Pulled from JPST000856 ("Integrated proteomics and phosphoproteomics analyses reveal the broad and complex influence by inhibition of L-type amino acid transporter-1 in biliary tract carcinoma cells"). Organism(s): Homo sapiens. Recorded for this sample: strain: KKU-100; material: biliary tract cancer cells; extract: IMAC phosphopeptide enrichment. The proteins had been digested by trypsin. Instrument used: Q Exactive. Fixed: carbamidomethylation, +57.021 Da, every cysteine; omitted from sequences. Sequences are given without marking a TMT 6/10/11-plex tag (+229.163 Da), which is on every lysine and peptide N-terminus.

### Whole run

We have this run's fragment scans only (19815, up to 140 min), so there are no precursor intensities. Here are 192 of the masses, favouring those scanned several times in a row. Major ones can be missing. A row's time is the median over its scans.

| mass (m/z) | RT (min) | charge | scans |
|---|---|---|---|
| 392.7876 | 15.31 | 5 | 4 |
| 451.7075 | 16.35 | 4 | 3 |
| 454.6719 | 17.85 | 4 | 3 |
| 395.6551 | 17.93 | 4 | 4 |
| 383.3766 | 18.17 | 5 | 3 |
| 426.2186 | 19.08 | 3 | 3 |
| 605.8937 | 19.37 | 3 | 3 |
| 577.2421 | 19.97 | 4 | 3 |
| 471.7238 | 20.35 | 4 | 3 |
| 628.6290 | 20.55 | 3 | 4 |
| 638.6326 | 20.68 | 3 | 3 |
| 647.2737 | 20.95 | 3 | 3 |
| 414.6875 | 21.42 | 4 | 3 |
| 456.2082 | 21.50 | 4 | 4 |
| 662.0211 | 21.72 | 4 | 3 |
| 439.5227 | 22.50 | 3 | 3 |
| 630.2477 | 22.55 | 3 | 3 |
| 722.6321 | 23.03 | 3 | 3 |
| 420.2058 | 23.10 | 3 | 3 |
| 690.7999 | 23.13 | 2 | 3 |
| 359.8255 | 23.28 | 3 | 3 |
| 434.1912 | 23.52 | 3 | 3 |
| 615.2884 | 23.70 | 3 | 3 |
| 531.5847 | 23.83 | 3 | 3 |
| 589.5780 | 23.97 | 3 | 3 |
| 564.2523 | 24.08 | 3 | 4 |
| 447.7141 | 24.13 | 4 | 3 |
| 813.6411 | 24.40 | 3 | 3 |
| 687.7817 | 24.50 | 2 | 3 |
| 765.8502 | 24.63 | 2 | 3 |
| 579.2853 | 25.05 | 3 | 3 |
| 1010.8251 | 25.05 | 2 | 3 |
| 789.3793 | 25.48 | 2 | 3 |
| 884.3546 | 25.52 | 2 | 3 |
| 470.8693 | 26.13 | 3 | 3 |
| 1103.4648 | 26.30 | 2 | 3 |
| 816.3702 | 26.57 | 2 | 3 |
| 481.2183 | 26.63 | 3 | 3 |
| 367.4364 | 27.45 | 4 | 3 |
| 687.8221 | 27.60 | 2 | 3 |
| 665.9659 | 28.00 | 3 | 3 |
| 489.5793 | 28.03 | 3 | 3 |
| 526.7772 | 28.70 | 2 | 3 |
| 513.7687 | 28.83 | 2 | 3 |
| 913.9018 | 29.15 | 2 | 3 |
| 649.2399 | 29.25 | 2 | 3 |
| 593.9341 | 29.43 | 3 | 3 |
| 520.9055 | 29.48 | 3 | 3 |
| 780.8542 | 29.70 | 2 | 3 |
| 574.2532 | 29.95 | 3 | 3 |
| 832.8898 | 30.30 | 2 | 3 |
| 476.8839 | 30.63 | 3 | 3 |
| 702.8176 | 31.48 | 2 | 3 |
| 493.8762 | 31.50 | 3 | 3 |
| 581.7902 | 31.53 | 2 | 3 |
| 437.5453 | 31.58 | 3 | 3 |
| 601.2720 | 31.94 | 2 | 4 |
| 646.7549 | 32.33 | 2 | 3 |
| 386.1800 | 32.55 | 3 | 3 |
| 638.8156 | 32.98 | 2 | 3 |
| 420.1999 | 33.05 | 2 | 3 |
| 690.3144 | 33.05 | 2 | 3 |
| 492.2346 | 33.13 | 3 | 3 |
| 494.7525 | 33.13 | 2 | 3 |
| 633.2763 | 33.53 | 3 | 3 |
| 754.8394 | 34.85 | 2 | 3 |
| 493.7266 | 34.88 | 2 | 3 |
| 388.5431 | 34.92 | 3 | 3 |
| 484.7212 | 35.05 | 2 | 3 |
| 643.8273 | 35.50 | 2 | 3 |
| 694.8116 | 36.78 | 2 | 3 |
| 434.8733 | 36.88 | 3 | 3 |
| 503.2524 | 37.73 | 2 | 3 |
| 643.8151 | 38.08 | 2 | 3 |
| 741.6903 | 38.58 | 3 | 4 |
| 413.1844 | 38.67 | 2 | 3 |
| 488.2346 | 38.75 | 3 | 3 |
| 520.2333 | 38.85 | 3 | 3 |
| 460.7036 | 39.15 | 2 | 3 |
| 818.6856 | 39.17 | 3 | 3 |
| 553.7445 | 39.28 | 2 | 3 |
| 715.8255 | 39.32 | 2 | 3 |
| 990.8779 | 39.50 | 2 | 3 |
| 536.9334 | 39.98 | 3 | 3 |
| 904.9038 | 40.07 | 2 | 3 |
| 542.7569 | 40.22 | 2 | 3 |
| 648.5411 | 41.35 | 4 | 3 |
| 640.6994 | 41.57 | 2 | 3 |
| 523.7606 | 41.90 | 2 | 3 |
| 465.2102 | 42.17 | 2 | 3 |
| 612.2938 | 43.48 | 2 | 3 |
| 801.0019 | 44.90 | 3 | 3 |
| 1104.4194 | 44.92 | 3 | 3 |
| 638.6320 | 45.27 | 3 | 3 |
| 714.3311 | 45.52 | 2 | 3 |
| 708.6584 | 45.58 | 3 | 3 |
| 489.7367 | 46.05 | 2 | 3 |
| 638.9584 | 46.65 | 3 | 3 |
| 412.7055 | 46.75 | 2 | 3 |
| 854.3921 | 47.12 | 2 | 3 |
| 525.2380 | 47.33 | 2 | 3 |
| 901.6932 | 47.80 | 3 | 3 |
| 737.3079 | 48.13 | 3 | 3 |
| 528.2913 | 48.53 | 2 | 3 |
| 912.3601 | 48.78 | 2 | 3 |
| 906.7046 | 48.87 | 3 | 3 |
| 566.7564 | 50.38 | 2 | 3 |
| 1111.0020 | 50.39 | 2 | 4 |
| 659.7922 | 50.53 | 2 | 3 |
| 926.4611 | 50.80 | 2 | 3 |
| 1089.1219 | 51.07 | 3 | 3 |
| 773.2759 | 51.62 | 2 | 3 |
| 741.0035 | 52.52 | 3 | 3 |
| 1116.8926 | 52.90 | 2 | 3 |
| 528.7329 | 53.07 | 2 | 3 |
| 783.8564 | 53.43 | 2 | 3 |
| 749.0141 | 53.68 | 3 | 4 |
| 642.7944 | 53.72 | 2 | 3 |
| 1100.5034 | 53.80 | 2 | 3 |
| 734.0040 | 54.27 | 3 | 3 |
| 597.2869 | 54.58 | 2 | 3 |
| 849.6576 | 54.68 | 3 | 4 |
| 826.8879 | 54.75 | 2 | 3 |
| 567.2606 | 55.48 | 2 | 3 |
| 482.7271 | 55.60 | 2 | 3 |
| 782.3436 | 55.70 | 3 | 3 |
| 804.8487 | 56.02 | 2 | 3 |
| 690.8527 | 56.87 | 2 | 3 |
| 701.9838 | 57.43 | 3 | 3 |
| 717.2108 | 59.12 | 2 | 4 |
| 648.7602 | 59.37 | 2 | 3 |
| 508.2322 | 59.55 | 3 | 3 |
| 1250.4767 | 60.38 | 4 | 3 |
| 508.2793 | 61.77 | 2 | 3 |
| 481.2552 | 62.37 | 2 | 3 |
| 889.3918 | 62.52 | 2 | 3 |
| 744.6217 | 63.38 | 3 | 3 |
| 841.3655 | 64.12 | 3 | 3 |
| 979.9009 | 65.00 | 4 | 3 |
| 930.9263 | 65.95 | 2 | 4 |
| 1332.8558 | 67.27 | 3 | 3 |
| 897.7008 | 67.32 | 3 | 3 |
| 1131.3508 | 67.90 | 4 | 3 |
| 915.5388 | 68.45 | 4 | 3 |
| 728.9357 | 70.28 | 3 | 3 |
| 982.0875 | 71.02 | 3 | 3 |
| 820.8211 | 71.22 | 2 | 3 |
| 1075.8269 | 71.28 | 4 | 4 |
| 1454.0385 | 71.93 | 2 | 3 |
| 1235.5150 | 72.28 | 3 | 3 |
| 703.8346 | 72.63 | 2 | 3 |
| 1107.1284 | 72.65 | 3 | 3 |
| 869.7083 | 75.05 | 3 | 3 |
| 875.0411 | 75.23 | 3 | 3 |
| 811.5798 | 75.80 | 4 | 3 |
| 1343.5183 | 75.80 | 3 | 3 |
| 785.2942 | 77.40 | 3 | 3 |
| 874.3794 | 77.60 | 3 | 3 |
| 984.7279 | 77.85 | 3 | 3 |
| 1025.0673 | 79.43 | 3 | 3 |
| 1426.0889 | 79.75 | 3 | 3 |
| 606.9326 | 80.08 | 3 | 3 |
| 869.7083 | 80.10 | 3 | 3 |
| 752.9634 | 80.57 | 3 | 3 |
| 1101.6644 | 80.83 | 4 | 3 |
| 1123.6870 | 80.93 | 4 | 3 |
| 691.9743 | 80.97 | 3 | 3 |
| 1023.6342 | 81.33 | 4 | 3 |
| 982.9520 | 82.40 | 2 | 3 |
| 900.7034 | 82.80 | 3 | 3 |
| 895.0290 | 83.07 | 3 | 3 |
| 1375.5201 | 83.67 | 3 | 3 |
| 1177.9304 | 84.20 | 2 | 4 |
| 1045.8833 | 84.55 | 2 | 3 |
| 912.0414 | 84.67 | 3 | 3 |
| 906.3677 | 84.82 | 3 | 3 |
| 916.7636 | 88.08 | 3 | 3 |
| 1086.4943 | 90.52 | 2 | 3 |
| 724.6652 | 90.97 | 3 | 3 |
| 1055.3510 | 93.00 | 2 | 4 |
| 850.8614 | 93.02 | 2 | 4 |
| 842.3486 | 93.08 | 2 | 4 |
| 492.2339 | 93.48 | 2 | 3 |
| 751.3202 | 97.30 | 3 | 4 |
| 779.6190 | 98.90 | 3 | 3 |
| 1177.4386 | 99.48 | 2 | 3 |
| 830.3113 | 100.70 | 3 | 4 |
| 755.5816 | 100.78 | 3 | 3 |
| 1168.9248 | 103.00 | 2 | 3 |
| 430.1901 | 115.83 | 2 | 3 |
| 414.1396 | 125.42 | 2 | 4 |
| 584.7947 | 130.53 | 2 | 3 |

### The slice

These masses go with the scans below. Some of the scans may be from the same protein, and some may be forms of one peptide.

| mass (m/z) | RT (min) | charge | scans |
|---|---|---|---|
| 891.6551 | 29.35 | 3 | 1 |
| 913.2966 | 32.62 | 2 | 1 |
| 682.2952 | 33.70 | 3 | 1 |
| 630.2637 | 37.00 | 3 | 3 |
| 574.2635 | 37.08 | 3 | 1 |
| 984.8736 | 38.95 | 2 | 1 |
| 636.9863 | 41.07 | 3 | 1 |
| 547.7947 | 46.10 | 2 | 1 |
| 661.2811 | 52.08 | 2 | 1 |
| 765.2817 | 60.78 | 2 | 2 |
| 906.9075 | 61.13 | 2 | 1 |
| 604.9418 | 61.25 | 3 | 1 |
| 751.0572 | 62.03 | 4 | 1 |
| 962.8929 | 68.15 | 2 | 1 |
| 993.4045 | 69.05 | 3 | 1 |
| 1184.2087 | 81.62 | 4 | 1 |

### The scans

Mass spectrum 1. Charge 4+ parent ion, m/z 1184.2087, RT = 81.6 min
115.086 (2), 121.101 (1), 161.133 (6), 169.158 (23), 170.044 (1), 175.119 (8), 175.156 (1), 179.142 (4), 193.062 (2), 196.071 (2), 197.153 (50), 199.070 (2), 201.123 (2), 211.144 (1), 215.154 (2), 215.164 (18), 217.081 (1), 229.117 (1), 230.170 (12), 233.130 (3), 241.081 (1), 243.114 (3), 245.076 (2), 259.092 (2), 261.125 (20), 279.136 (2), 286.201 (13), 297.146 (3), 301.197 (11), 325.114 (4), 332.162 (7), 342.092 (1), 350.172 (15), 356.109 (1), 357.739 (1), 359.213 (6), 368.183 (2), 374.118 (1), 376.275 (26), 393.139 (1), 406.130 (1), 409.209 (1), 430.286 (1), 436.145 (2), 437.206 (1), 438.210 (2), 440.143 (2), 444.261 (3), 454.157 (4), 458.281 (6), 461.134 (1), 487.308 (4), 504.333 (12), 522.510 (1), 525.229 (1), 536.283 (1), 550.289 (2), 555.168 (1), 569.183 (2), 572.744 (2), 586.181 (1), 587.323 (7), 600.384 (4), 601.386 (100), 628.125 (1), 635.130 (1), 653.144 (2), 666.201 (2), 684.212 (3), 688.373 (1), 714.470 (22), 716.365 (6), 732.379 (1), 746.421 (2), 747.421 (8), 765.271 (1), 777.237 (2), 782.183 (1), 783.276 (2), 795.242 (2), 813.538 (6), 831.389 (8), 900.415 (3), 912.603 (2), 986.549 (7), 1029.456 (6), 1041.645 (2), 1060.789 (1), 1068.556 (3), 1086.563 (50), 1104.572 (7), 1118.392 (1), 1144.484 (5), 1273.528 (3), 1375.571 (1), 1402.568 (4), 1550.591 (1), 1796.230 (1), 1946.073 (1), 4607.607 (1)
Labelled peaks: -
Peptide call: not identified

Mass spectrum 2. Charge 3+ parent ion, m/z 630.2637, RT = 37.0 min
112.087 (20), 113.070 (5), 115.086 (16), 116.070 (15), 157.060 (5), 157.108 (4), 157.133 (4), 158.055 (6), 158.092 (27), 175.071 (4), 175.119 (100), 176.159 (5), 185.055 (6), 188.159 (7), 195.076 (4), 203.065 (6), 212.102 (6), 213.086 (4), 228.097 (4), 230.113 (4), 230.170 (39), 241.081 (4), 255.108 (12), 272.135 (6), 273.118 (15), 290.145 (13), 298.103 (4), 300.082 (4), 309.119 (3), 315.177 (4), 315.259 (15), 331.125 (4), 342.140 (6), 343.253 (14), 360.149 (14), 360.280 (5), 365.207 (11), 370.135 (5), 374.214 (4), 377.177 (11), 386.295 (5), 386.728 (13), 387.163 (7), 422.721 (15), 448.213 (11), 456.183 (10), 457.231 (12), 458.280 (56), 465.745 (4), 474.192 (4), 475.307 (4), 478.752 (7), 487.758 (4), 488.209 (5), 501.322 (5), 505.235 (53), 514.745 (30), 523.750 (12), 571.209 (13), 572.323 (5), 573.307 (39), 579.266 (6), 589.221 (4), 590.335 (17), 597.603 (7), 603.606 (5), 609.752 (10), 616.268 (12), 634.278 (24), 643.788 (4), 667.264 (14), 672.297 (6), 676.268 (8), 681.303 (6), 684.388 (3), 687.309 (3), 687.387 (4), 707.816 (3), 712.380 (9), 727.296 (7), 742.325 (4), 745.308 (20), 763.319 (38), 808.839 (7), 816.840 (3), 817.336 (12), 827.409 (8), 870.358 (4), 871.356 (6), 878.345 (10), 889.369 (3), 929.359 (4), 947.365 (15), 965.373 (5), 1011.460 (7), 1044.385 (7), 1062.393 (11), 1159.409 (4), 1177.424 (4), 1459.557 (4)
Labelled peaks: Imm-R-NH3 112.087, y1-H2O 157.108, y1-NH3 158.092, internal SD-CO 175.071, y1 175.119, internal SD-H2O 185.055, internal SD 203.065, intact tag 230.170, y2-H2O 272.135, y2-NH3 273.118, y2 290.145, a1 315.259, internal GASD 331.125, b1 343.253, y3-NH3 360.149, b4^2 365.207, y3 377.177, internal DDR 387.163, b5^2 422.721, y4 448.213, b6-H3PO4^2 457.231, b2 458.280, y9-H3PO4^2 474.192, y5-NH3 488.209, y5 505.235, b7-H3PO4^2 514.745, b3 573.307, b8-H3PO4^2 579.266, p-H3PO4^3 597.603, y11-H3PO4^2 609.752, y6-H2O 616.268, y6 634.278, b9-H3PO4^2 643.788, y12-H3PO4^2 667.264, b10-H3PO4^2 672.297, b11-H3PO4^2 707.816, b4-NH3 712.380, y7-H2O 745.308, y7 763.319, b13-H3PO4^2 808.839, b5-NH3 827.409, y8 878.345, y9-H3PO4 947.365, y10-H3PO4 1062.393
Peptide call: IDDRDS[Phospho]DEEGASDR
Certainty: very high
From: ATP-dependent RNA helicase DDX54 (DDX54, Q8TDD1)

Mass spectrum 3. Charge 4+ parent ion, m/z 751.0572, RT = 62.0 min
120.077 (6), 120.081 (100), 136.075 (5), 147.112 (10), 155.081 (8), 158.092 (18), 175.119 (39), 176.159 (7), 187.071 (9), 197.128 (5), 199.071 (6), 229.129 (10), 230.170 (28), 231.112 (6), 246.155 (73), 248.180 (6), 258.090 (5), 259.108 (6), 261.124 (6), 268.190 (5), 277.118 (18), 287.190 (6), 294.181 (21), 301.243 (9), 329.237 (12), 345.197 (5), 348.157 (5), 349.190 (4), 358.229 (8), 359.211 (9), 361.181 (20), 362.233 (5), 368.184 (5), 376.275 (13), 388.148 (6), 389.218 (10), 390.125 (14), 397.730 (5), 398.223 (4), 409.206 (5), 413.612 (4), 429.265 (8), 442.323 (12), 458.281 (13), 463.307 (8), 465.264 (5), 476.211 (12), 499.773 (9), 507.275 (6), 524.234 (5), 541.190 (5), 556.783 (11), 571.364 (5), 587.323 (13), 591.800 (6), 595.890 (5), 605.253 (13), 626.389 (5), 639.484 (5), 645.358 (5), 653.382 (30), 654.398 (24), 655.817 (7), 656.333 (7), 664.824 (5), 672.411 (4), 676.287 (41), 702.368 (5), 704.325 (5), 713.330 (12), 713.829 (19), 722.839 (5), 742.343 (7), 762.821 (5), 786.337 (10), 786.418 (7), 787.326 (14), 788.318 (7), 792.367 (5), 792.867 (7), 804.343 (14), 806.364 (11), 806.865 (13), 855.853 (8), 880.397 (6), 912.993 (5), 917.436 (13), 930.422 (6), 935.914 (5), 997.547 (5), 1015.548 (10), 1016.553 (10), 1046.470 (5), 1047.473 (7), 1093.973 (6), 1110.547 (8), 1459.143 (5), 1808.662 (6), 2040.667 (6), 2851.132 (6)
Labelled peaks: Imm-F 120.081, y1-NH3 158.092, y1 175.119, y2-NH3 229.129, intact tag 230.170, y2 246.155, b1 287.190, b2 358.229, y3 361.181, b3 429.265, y4 476.211, b10-H3PO4^2 556.783, y5 605.253, y6 676.287, y7-H2O 786.337, y7-NH3 787.326, y7 804.343, y8 917.436, b9-H3PO4 997.547, y9 1046.470, y9+i 1047.473
Peptide call: GAAS[Phospho]QARGSDS[Phospho]EDGEFEIQAEDDAR picked at isotope +1
Certainty: moderate
Runners-up: GAASQARGS[Phospho]DS[Phospho]EDGEFEIQAEDDAR picked at isotope +1 [very low]
From: ATP-dependent RNA helicase DDX54 (DDX54, Q8TDD1)

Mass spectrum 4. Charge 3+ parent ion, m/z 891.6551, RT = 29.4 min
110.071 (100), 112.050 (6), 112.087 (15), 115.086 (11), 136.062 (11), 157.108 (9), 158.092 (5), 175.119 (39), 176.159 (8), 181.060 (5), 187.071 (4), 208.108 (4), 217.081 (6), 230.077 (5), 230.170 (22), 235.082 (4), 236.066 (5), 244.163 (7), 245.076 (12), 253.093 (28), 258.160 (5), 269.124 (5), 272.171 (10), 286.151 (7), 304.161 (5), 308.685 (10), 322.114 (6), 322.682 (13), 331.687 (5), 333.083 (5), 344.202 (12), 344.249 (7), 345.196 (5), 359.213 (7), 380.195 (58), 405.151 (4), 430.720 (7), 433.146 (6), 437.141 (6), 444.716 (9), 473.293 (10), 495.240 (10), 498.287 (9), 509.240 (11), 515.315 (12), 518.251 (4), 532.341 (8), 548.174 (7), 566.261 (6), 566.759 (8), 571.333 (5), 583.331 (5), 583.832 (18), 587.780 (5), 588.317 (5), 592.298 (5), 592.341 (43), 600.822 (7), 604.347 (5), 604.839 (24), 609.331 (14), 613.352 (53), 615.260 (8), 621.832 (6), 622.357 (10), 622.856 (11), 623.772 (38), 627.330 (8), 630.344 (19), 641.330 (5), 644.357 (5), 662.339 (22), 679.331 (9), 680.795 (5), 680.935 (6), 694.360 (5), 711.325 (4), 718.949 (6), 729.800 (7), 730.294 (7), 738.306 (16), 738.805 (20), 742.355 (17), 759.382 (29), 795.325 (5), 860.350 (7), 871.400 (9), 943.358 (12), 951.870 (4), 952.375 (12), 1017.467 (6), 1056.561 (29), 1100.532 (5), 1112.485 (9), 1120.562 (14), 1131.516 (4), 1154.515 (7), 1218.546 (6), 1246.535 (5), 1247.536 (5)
Labelled peaks: Imm-H 110.071, Imm-R-NH3 112.087, intact tag 230.170, b2^2 258.160, b3^2 322.682, b4^2 380.195, b5^2 444.716, b2-NH3 498.287, b6^2 509.240, b2 515.315, b7^2 566.261, b7^2+i 566.759, b8-NH3^2 615.260, b8^2 623.772, b3-NH3 627.330, b3 644.357, b9^2 680.795, b10-NH3^2 729.800, b10^2 738.306, b10^2+i 738.805, b4-NH3 742.355, b4 759.382, b11^2 795.325, b5-NH3 871.400, b13^2 943.358, b14-H3PO4^2 951.870, b6 1017.467, b7 1131.516, a8 1218.546, b8 1246.535, b8+i 1247.536
Peptide call: REEDEENDNDNES[Phospho]DHDEADS
Certainty: very high
From: Chromatin accessibility complex protein 1 (CHRAC1, Q9NRG0)

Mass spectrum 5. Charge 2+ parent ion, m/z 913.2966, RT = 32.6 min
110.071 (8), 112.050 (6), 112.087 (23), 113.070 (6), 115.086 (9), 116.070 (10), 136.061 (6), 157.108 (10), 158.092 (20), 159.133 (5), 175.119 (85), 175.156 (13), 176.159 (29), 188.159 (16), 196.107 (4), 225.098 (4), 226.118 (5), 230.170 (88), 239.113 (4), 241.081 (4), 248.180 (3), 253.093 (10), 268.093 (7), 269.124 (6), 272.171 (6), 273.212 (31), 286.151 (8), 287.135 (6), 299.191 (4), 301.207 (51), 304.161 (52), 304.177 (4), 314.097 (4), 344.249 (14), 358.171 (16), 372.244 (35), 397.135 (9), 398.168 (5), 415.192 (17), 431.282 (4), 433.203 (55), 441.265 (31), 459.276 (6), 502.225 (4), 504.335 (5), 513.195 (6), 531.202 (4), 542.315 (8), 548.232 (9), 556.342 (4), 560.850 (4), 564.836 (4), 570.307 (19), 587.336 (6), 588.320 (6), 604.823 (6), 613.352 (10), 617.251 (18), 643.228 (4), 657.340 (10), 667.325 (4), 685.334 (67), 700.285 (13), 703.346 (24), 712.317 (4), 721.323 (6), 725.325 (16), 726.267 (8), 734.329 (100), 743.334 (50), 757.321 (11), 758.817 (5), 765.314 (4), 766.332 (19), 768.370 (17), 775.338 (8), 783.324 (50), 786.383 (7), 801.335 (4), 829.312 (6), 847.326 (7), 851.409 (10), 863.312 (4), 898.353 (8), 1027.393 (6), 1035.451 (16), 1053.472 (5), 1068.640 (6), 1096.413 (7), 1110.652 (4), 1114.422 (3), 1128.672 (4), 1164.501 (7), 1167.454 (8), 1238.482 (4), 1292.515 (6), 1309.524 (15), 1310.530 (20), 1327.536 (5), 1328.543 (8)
Labelled peaks: Imm-R-NH3 112.087, y1-H2O 157.108, y1-NH3 158.092, y1 175.119, intact tag 230.170, a1 273.212, y2-H2O 286.151, y2-NH3 287.135, b1 301.207, y2 304.161, a2 344.249, b2 372.244, y3-H2O 415.192, y3 433.203, b3-H3PO4 441.265, y4-NH3 531.202, y4 548.232, b4-H3PO4 570.307, y5-H3PO4 617.251, b5-H3PO4 685.334
Peptide call: AAS[Phospho]EDM[Oxidation]T[Phospho]S[Phospho]DEER
Certainty: moderate
From: Protein capicua homolog (CIC, Q96RK0), if the peptide is right

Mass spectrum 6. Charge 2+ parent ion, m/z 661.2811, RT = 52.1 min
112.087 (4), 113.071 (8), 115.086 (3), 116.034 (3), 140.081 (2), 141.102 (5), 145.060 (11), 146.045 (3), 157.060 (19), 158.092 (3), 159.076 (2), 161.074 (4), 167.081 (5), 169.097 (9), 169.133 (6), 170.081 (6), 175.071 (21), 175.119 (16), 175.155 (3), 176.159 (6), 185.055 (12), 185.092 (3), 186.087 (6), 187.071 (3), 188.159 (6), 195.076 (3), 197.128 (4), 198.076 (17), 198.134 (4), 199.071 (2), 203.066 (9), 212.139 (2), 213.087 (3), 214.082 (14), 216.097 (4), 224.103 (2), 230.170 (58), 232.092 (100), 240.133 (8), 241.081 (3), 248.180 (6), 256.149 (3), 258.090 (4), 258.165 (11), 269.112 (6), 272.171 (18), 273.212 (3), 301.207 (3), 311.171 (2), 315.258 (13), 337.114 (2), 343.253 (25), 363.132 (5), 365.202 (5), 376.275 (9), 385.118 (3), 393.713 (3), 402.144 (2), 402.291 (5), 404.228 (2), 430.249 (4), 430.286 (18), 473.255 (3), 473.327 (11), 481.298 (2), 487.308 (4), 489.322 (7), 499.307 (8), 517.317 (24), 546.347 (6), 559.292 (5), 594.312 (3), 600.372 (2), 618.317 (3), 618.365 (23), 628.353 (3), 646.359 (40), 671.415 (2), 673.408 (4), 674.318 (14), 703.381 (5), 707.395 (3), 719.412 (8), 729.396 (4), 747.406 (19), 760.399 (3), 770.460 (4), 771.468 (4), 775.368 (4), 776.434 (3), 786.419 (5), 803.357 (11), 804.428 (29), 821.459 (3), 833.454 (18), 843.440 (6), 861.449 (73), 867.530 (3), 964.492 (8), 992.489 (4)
Labelled peaks: internal TG 159.076, y2-H3PO4 175.071, internal TGG 216.097, intact tag 230.170, y3-H3PO4 232.092, a1 315.258, b1 343.253, y4-H3PO4 363.132, a2 402.291, b2 430.286, a3 489.322, b3-H2O 499.307, b3 517.317, a4 618.365, b4-H2O 628.353, b4 646.359, a5 719.412, b5-H2O 729.396, b5 747.406, a6 776.434, b6-H2O 786.419, b6 804.428, a7 833.454, b7-H2O 843.440, b7 861.449, a8 964.492, b8 992.489
Peptide call: LSSETGGMGS[Phospho]S
Certainty: moderate
Runners-up: LSSETGGMGSS[Phospho] [very low]
From: Poly(rC)-binding protein 2 (PCBP2, Q15366)

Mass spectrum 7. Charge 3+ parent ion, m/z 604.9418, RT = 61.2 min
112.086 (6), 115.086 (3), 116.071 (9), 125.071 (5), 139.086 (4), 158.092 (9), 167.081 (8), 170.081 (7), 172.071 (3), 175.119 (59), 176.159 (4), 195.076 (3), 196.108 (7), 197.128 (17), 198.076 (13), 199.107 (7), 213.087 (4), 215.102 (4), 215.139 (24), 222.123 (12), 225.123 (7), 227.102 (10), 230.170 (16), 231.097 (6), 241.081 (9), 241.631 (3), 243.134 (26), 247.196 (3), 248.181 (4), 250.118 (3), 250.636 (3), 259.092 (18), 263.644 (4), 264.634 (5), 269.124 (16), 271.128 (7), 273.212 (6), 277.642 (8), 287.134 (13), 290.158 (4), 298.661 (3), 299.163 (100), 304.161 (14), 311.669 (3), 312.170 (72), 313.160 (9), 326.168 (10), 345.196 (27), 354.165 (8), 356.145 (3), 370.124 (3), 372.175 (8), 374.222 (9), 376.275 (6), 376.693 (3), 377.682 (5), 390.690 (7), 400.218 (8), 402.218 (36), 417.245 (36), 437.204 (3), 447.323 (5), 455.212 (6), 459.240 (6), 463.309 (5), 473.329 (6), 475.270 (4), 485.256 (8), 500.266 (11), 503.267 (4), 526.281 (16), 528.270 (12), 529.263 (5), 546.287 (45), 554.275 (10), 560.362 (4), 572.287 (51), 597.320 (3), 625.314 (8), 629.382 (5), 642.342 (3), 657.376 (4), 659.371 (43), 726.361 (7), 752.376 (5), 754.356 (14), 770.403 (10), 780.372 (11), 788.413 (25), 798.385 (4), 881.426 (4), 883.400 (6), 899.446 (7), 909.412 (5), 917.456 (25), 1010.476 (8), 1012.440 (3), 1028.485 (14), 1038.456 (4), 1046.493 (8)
Labelled peaks: Imm-R-NH3 112.086, y1-NH3 158.092, y1 175.119, internal PE-CO 199.107, internal EI-CO 215.139, internal EI-H2O 225.123, internal PE 227.102, intact tag 230.170, internal EE-CO 231.097, internal EE-H2O 241.081, internal EI 243.134, internal EE 259.092, y2-NH3 287.134, y2 304.161, b1 345.196, internal EEI-H2O 354.165, internal PEE 356.145, internal EEI 372.175, a2 374.222, y3-NH3 400.218, b2 402.218, y3 417.245, a3 475.270, b3-H2O 485.256, b3 503.267, y4-NH3 529.263, y4 546.287, y5-NH3 642.342, y5 659.371, y6-H2O 770.403, y6 788.413, b6-H3PO4 798.385, y7-H2O 899.446, y7 917.456, y8-H2O 1028.485, y8 1046.493
Peptide call: DGTS[Phospho]PEEEIEIER
Certainty: very high
From: ESF1 homolog (ESF1, Q9H501)

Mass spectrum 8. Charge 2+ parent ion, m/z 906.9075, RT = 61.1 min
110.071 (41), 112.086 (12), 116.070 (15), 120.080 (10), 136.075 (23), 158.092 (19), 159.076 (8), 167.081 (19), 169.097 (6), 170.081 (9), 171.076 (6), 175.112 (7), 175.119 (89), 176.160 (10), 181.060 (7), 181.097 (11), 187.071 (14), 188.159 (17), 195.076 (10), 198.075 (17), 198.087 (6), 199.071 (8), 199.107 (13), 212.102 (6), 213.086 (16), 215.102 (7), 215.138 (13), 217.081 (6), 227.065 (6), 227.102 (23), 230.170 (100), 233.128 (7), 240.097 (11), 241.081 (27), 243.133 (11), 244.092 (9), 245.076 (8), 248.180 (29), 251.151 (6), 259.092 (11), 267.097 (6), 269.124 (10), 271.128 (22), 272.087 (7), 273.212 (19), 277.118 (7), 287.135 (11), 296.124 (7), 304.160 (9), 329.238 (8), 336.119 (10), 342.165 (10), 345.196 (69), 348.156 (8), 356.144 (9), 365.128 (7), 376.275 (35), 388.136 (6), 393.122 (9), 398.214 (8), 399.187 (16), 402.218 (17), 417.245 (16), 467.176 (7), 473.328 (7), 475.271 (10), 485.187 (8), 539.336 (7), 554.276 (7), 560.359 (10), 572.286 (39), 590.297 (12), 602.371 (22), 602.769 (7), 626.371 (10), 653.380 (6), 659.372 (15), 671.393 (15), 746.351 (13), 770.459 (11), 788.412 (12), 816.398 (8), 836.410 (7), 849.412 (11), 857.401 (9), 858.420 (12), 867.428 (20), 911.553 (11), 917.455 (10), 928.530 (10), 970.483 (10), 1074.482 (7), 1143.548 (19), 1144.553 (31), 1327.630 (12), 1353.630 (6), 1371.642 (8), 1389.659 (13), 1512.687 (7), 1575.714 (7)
The same neutral mass as scan 7, at another charge and at about the same time. Recurring here: scan 7's b1, b2, y1, y2, y3, y5, y6 and y7.
Labelled peaks: Imm-R-NH3 112.086, y1-NH3 158.092, y1 175.119, intact tag 230.170, y2-NH3 287.135, y2 304.160, b1 345.196, internal PEE 356.144, internal EEE 388.136, b2 402.218, y3 417.245, a3 475.271, internal PEEE 485.187, y5 659.372, y6 788.412, y7 917.455, y9 1143.548
Peptide call: DGTS[Phospho]PEEEIEIER
Certainty: high
Runners-up: DGT[Phospho]SPEEEIEIER [very low]
From: ESF1 homolog (ESF1, Q9H501)

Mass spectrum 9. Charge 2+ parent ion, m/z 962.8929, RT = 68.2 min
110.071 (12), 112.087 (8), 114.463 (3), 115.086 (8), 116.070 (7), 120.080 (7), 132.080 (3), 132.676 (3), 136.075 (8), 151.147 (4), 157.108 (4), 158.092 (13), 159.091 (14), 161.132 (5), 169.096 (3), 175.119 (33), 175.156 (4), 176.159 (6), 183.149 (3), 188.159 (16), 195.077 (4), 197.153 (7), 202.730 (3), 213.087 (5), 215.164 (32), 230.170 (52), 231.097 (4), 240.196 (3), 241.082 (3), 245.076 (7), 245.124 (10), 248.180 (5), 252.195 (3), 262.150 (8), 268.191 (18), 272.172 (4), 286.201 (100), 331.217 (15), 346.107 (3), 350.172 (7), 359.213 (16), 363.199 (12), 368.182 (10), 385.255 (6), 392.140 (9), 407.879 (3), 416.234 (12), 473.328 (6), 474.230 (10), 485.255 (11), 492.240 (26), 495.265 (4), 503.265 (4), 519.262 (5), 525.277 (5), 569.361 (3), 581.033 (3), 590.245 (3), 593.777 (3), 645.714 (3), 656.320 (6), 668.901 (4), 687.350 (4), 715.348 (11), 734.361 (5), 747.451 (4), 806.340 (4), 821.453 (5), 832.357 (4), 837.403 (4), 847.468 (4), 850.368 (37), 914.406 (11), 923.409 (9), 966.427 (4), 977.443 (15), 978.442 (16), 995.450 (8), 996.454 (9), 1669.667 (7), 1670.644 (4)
Labelled peaks: Imm-R-NH3 112.087, Imm-F 120.080, y1-H2O 157.108, y1-NH3 158.092, Imm-W 159.091, y1 175.119, intact tag 230.170, y2-NH3 245.124, y2 262.150, a1 331.217, b1 359.213, y3 363.199, b2 416.234, y4-H2O 474.230, b3-H2O 485.255, y4 492.240, b3 503.265, y5-NH3 590.245, b5-H3PO4 715.348, y7-H2O 832.357, y7 850.368, b7-H3PO4 977.443, b7-H3PO4+i 978.442
Peptide call: EGST[Phospho]EFDWGDETSR
Certainty: high
Runners-up: EGS[Phospho]TEFDWGDETSR [very low]
From: Protein capicua homolog (CIC, Q96RK0)

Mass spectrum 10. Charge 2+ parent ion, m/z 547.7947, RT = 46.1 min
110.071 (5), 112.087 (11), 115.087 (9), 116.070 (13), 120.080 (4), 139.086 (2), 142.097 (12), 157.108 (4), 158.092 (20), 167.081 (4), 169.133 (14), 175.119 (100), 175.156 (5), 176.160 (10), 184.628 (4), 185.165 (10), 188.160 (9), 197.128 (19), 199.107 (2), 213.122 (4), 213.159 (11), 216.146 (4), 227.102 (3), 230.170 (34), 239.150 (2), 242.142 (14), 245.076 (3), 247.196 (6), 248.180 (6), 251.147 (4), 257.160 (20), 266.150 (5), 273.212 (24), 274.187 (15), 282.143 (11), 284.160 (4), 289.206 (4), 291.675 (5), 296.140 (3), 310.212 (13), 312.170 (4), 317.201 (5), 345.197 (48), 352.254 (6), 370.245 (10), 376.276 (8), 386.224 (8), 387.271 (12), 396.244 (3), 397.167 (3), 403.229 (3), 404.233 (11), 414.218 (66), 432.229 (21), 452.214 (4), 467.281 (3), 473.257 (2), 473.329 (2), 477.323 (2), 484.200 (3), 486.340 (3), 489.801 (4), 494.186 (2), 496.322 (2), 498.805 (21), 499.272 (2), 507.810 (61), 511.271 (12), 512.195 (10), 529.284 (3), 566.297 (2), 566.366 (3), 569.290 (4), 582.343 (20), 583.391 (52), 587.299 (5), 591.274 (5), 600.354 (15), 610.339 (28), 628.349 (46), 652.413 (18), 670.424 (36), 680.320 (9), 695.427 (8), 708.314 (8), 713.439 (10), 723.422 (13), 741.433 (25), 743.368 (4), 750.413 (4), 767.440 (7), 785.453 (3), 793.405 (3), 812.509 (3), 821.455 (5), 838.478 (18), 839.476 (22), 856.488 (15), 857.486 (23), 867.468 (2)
Labelled peaks: Imm-R-NH3 112.087, y1-H2O 157.108, y1-NH3 158.092, y1 175.119, intact tag 230.170, y2-NH3 257.160, y2 274.187, internal PVI 310.212, a1 317.201, b1 345.197, y3-NH3 370.245, y3 387.271, b2-H3PO4 414.218, a2 484.200, y4 486.340, b2-H2O 494.186, p-H3PO4^2 498.805, b3-H3PO4 511.271, b2 512.195, y5-NH3 566.366, y5 583.391, b4-H3PO4 610.339, y6-H3PO4 652.413, a4 680.320, b4 708.314, b5-H3PO4 723.422
Peptide call: DS[Phospho]PVIVR
Certainty: very high
From: Protein capicua homolog (CIC, Q96RK0)

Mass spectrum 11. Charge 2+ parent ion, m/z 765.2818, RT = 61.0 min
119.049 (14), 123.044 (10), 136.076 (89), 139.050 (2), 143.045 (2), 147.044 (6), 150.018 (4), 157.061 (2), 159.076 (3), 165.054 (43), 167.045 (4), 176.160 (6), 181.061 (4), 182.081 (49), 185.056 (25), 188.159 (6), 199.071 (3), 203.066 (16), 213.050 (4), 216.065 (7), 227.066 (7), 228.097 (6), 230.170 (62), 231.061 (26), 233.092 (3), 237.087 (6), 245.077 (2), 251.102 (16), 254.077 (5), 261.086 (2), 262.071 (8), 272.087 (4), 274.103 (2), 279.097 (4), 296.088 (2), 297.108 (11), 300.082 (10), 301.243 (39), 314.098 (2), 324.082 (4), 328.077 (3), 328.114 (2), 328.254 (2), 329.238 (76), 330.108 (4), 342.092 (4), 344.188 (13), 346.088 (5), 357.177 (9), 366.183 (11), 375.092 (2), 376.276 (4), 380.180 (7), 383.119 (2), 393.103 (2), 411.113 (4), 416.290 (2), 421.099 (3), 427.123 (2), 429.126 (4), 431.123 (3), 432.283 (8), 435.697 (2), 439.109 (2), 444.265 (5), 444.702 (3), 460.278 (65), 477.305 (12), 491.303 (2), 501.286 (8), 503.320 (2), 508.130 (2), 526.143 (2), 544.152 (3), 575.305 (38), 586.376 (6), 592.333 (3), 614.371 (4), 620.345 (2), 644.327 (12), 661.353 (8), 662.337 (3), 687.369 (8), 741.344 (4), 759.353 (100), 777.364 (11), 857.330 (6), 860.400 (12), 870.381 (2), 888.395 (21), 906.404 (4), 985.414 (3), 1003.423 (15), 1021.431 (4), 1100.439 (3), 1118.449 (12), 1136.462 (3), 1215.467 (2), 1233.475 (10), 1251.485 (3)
Labelled peaks: Imm-Y 136.076, y1 182.081, intact tag 230.170, y2-H2O 279.097, y2 297.108, b7 1118.449, b8-H2O 1215.467, b8 1233.475
Peptide call: HGAS[Phospho]VNY[Phospho]DDY
Certainty: high
From: Augurin (ECRG4, Q9H1Z8)

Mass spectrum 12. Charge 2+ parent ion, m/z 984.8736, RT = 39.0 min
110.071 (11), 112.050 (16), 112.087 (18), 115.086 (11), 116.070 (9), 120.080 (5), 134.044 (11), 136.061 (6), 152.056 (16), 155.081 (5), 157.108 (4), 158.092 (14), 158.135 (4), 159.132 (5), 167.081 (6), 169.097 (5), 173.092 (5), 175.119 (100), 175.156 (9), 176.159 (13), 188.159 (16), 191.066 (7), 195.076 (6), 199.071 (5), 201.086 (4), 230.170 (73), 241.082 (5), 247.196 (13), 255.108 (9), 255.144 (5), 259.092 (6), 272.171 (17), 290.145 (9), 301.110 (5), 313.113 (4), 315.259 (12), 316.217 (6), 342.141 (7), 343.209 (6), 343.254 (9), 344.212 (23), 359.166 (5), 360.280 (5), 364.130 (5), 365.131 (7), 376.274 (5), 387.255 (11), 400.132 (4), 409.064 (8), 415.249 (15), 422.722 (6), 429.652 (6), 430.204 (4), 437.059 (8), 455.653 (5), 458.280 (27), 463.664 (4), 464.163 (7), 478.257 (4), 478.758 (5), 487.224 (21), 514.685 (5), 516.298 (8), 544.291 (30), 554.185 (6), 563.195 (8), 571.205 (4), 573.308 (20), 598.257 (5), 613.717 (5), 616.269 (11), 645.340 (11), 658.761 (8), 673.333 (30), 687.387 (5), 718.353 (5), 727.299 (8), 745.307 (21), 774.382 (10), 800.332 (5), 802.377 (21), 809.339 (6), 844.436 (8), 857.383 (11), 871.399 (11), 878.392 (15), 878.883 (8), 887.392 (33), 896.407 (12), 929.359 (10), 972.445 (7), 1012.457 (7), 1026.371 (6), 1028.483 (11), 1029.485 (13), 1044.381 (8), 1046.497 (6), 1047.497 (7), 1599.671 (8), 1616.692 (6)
Relative to scan 2, the neutral mass is about 79.96 Da heavier. Shared peaks include scan 2's b1, b2, b3, y1 and y2.
Labelled peaks: Imm-R-NH3 112.087, y1-H2O 157.108, y1-NH3 158.092, y1 175.119, intact tag 230.170, y2 290.145, a1 315.259, b1 343.254, y3-H3PO4 359.166, y4-H3PO4 430.204, b2 458.280, y5-H3PO4 487.224, b3 573.308, y6-H3PO4 616.269, y7-H3PO4 745.307, b5 844.436, b7-H3PO4 1028.483, b7-H3PO4+i 1029.485
Peptide call: IDDRDS[Phospho]DEEGAS[Phospho]DR
Certainty: very high
From: ATP-dependent RNA helicase DDX54 (DDX54, Q8TDD1)

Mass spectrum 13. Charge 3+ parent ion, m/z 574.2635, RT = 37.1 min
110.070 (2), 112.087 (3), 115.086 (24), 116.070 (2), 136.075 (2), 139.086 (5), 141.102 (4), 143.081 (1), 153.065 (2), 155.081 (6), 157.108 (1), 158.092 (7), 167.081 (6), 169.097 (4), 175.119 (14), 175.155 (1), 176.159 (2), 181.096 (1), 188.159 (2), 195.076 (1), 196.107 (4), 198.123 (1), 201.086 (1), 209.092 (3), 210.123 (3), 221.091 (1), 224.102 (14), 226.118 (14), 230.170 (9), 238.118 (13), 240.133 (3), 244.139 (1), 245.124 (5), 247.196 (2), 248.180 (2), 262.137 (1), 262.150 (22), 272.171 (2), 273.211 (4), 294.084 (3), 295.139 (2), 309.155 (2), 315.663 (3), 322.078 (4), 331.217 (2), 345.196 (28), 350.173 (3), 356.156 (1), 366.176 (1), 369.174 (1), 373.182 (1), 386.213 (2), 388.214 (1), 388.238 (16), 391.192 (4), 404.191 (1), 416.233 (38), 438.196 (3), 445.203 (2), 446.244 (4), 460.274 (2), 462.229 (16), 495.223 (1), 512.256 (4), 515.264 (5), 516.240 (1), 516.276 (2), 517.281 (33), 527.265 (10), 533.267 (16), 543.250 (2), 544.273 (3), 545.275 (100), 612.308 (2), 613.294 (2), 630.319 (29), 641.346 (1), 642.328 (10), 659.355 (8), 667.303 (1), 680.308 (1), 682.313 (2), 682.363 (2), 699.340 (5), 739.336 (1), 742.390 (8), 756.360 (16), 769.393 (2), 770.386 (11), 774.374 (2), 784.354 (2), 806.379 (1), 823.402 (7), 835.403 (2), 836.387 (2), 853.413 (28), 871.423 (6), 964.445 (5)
Labelled peaks: Imm-R-NH3 112.087, y1-H2O 157.108, y1-NH3 158.092, y1 175.119, intact tag 230.170, internal GPGP 309.155, a1 331.217, y3 404.191, a3 517.281, b3-H2O 527.265, b3 545.275, b5 699.340, b6 756.360, y7-H3PO4 770.386, b7-H2O 835.403, b7 853.413
Peptide call: EEGGPGPVST[Phospho]PDNR
Certainty: low
Runners-up: EEGGPGPVS[Phospho]TPDNR [very low]
From: E3 ubiquitin-protein ligase BRE1B (RNF40, O75150), if the peptide is right

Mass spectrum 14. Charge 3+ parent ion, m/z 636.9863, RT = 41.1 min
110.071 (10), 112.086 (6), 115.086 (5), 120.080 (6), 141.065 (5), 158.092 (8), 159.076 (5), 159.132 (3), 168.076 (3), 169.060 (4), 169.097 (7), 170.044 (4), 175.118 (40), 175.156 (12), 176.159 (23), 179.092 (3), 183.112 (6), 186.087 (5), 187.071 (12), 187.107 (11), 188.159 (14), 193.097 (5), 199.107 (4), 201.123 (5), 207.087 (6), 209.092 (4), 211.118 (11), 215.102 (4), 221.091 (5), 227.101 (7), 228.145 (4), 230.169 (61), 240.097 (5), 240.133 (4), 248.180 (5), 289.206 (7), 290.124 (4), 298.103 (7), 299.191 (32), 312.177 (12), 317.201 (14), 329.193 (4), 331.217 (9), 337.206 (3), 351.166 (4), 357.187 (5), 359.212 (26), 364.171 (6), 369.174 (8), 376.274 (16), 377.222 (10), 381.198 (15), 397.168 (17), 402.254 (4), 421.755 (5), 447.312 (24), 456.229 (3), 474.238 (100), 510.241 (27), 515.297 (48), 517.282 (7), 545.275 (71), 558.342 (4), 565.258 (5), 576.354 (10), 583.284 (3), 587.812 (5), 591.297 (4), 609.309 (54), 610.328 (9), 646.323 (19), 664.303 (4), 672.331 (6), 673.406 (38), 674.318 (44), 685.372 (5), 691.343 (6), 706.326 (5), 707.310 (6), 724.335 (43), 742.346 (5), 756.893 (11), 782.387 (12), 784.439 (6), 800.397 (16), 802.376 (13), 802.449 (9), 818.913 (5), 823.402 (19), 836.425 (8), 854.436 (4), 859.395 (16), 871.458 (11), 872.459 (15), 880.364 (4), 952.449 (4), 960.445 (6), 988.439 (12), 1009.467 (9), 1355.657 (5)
Labelled peaks: Imm-R-NH3 112.086, intact tag 230.169, y4^2 337.206, a1 369.174, y1 376.274, b1 397.168, y2 447.312, y7^2 515.297, y3-H2O 558.342, b3 565.258, y3 576.354, y4 673.406, y12^2 756.893, b6-H3PO4 782.387, y5-H2O 784.439, y5 802.449, b6 880.364
Peptide call: S[Phospho]PAAEDAREPEAK
Certainty: very high
From: Symplekin (SYMPK, Q92797)

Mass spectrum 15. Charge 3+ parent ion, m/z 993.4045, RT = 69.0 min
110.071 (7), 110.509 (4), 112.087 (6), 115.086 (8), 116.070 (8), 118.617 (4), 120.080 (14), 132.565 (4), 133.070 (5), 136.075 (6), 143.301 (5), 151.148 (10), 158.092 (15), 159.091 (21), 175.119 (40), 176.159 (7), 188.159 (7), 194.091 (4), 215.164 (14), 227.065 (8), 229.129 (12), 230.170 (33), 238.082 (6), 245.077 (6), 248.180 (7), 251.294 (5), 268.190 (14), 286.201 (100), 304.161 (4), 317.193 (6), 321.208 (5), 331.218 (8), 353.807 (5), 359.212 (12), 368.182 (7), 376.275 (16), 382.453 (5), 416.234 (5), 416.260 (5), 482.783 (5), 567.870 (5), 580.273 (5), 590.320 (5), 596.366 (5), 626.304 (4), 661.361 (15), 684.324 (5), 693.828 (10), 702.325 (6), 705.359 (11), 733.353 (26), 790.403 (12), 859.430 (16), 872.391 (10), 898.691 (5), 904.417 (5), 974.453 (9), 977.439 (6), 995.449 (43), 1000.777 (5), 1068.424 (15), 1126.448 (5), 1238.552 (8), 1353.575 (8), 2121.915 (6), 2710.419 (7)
Compared with scan 9, the neutral mass is about 1053.42 Da heavier. Recurring here: scan 9's b1, b2 and y1.
Labelled peaks: Imm-R-NH3 112.087, Imm-F 120.080, y1-NH3 158.092, Imm-W 159.091, y1 175.119, y2-NH3 229.129, intact tag 230.170, y3 317.193, a1 331.218, b1 359.212, b2 416.234, y4 416.260, y6 590.320, y7 661.361, a5 705.359, b5 733.353, y8 790.403, y9-H3PO4 859.430, y10-H3PO4 974.453, b7-H2O 977.439, b7 995.449, b9 1238.552, b10 1353.575
Peptide call: EGSTEFDWGDETS[Phospho]RDS[Phospho]EASSVAAR
Certainty: low
Runners-up: EGSTEFDWGDET[Phospho]SRDS[Phospho]EASSVAAR [low]
From: Protein capicua homolog (CIC, Q96RK0)

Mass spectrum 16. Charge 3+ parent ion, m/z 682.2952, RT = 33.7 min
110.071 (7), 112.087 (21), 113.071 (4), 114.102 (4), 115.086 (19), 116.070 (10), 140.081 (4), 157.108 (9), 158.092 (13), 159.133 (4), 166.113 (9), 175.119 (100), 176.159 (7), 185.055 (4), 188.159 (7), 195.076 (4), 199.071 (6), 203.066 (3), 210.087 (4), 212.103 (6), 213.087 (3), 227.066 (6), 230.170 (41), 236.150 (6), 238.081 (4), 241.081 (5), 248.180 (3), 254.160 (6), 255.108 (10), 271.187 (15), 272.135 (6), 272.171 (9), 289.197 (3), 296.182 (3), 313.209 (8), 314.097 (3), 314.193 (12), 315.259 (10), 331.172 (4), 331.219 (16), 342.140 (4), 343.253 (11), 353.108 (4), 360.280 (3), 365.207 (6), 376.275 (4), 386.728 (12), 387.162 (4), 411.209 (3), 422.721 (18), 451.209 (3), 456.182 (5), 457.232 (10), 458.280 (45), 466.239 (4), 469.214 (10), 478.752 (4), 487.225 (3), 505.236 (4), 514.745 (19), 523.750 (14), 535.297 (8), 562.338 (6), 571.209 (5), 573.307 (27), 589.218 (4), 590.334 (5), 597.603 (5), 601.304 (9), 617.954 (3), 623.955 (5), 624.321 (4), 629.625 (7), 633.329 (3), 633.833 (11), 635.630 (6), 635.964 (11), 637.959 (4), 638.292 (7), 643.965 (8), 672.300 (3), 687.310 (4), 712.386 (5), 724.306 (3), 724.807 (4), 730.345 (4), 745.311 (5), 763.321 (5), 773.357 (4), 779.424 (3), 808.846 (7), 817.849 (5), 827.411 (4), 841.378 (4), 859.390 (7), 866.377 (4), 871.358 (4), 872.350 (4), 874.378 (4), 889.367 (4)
Against scan 12, this peptide measures about 76.13 Da heavier. Recurring here: that scan's b1, b2, b3 and y1.
Labelled peaks: Imm-R-NH3 112.087, y1-H2O 157.108, y1-NH3 158.092, y2^2 166.113, y1 175.119, intact tag 230.170, y2-H2O 313.209, y2-NH3 314.193, a1 315.259, y6^2 331.172, y2 331.219, b1 343.253, b4^2 365.207, internal DDR 387.162, b5^2 422.721, y8-H2O^2 451.209, b6-H3PO4^2 457.232, b2 458.280, b7-H3PO4^2 514.745, b3 573.307, b10-H3PO4^2 672.300, b4-NH3 712.386, y13-H3PO4^2 745.311, y7-NH3 773.357, b13-H3PO4^2 808.846, b5-NH3 827.411
Peptide call: IDDRDS[Phospho]DEEGASDRR
Certainty: moderate
Runners-up: IDDRDSDEEGAS[Phospho]DRR [very low]
From: ATP-dependent RNA helicase DDX54 (DDX54, Q8TDD1)

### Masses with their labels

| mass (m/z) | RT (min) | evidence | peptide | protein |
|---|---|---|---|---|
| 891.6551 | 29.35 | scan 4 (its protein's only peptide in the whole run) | REEDEENDNDNES[Phospho]DHDEADS | CHRAC1 (rests on one peptide) |
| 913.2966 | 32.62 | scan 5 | AAS[Phospho]EDM[Oxidation]T[Phospho]S[Phospho]DEER (uncertain) | CIC, if the peptide is right |
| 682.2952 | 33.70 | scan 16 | IDDRDS[Phospho]DEEGASDRR (site uncertain) | DDX54 |
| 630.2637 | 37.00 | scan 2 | IDDRDS[Phospho]DEEGASDR | DDX54 |
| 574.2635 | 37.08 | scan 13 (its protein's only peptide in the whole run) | EEGGPGPVST[Phospho]PDNR (uncertain) | RNF40, if the peptide is right (rests on one peptide) |
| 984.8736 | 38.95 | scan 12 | IDDRDS[Phospho]DEEGAS[Phospho]DR | DDX54 |
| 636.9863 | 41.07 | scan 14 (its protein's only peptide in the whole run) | S[Phospho]PAAEDAREPEAK | SYMPK (rests on one peptide) |
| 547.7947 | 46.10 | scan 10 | DS[Phospho]PVIVR | CIC |
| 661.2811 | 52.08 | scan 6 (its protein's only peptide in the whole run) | LSSETGGMGS[Phospho]S (site uncertain) | PCBP2 (rests on one peptide) |
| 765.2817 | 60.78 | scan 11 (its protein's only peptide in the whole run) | HGAS[Phospho]VNY[Phospho]DDY | ECRG4 (rests on one peptide) |
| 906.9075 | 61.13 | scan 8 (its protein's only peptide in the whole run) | DGTS[Phospho]PEEEIEIER (site uncertain) | ESF1 (rests on one peptide) |
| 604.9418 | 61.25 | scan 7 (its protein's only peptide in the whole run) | DGTS[Phospho]PEEEIEIER | ESF1 (rests on one peptide) |
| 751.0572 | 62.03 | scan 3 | GAAS[Phospho]QARGSDS[Phospho]EDGEFEIQAEDDAR picked at isotope +1 (site uncertain) | DDX54 |
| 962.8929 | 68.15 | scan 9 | EGST[Phospho]EFDWGDETSR (site uncertain) | CIC |
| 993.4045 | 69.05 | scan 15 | EGSTEFDWGDETS[Phospho]RDS[Phospho]EASSVAAR (site uncertain) | CIC |
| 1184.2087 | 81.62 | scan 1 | no label | - |

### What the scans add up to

- Scans 2, 3, 12 and 16: 3 peptides of ATP-dependent RNA helicase DDX54 (DDX54, Q8TDD1). These scans cover residues 31-55 and 777-791 of its 881 residues.
- Scans 9, 10 and 15: 3 peptides of Protein capicua homolog (CIC, Q96RK0). These scans cover residues 553-576 and 808-814 of its 2517 residues. Scan 5 may belong here too.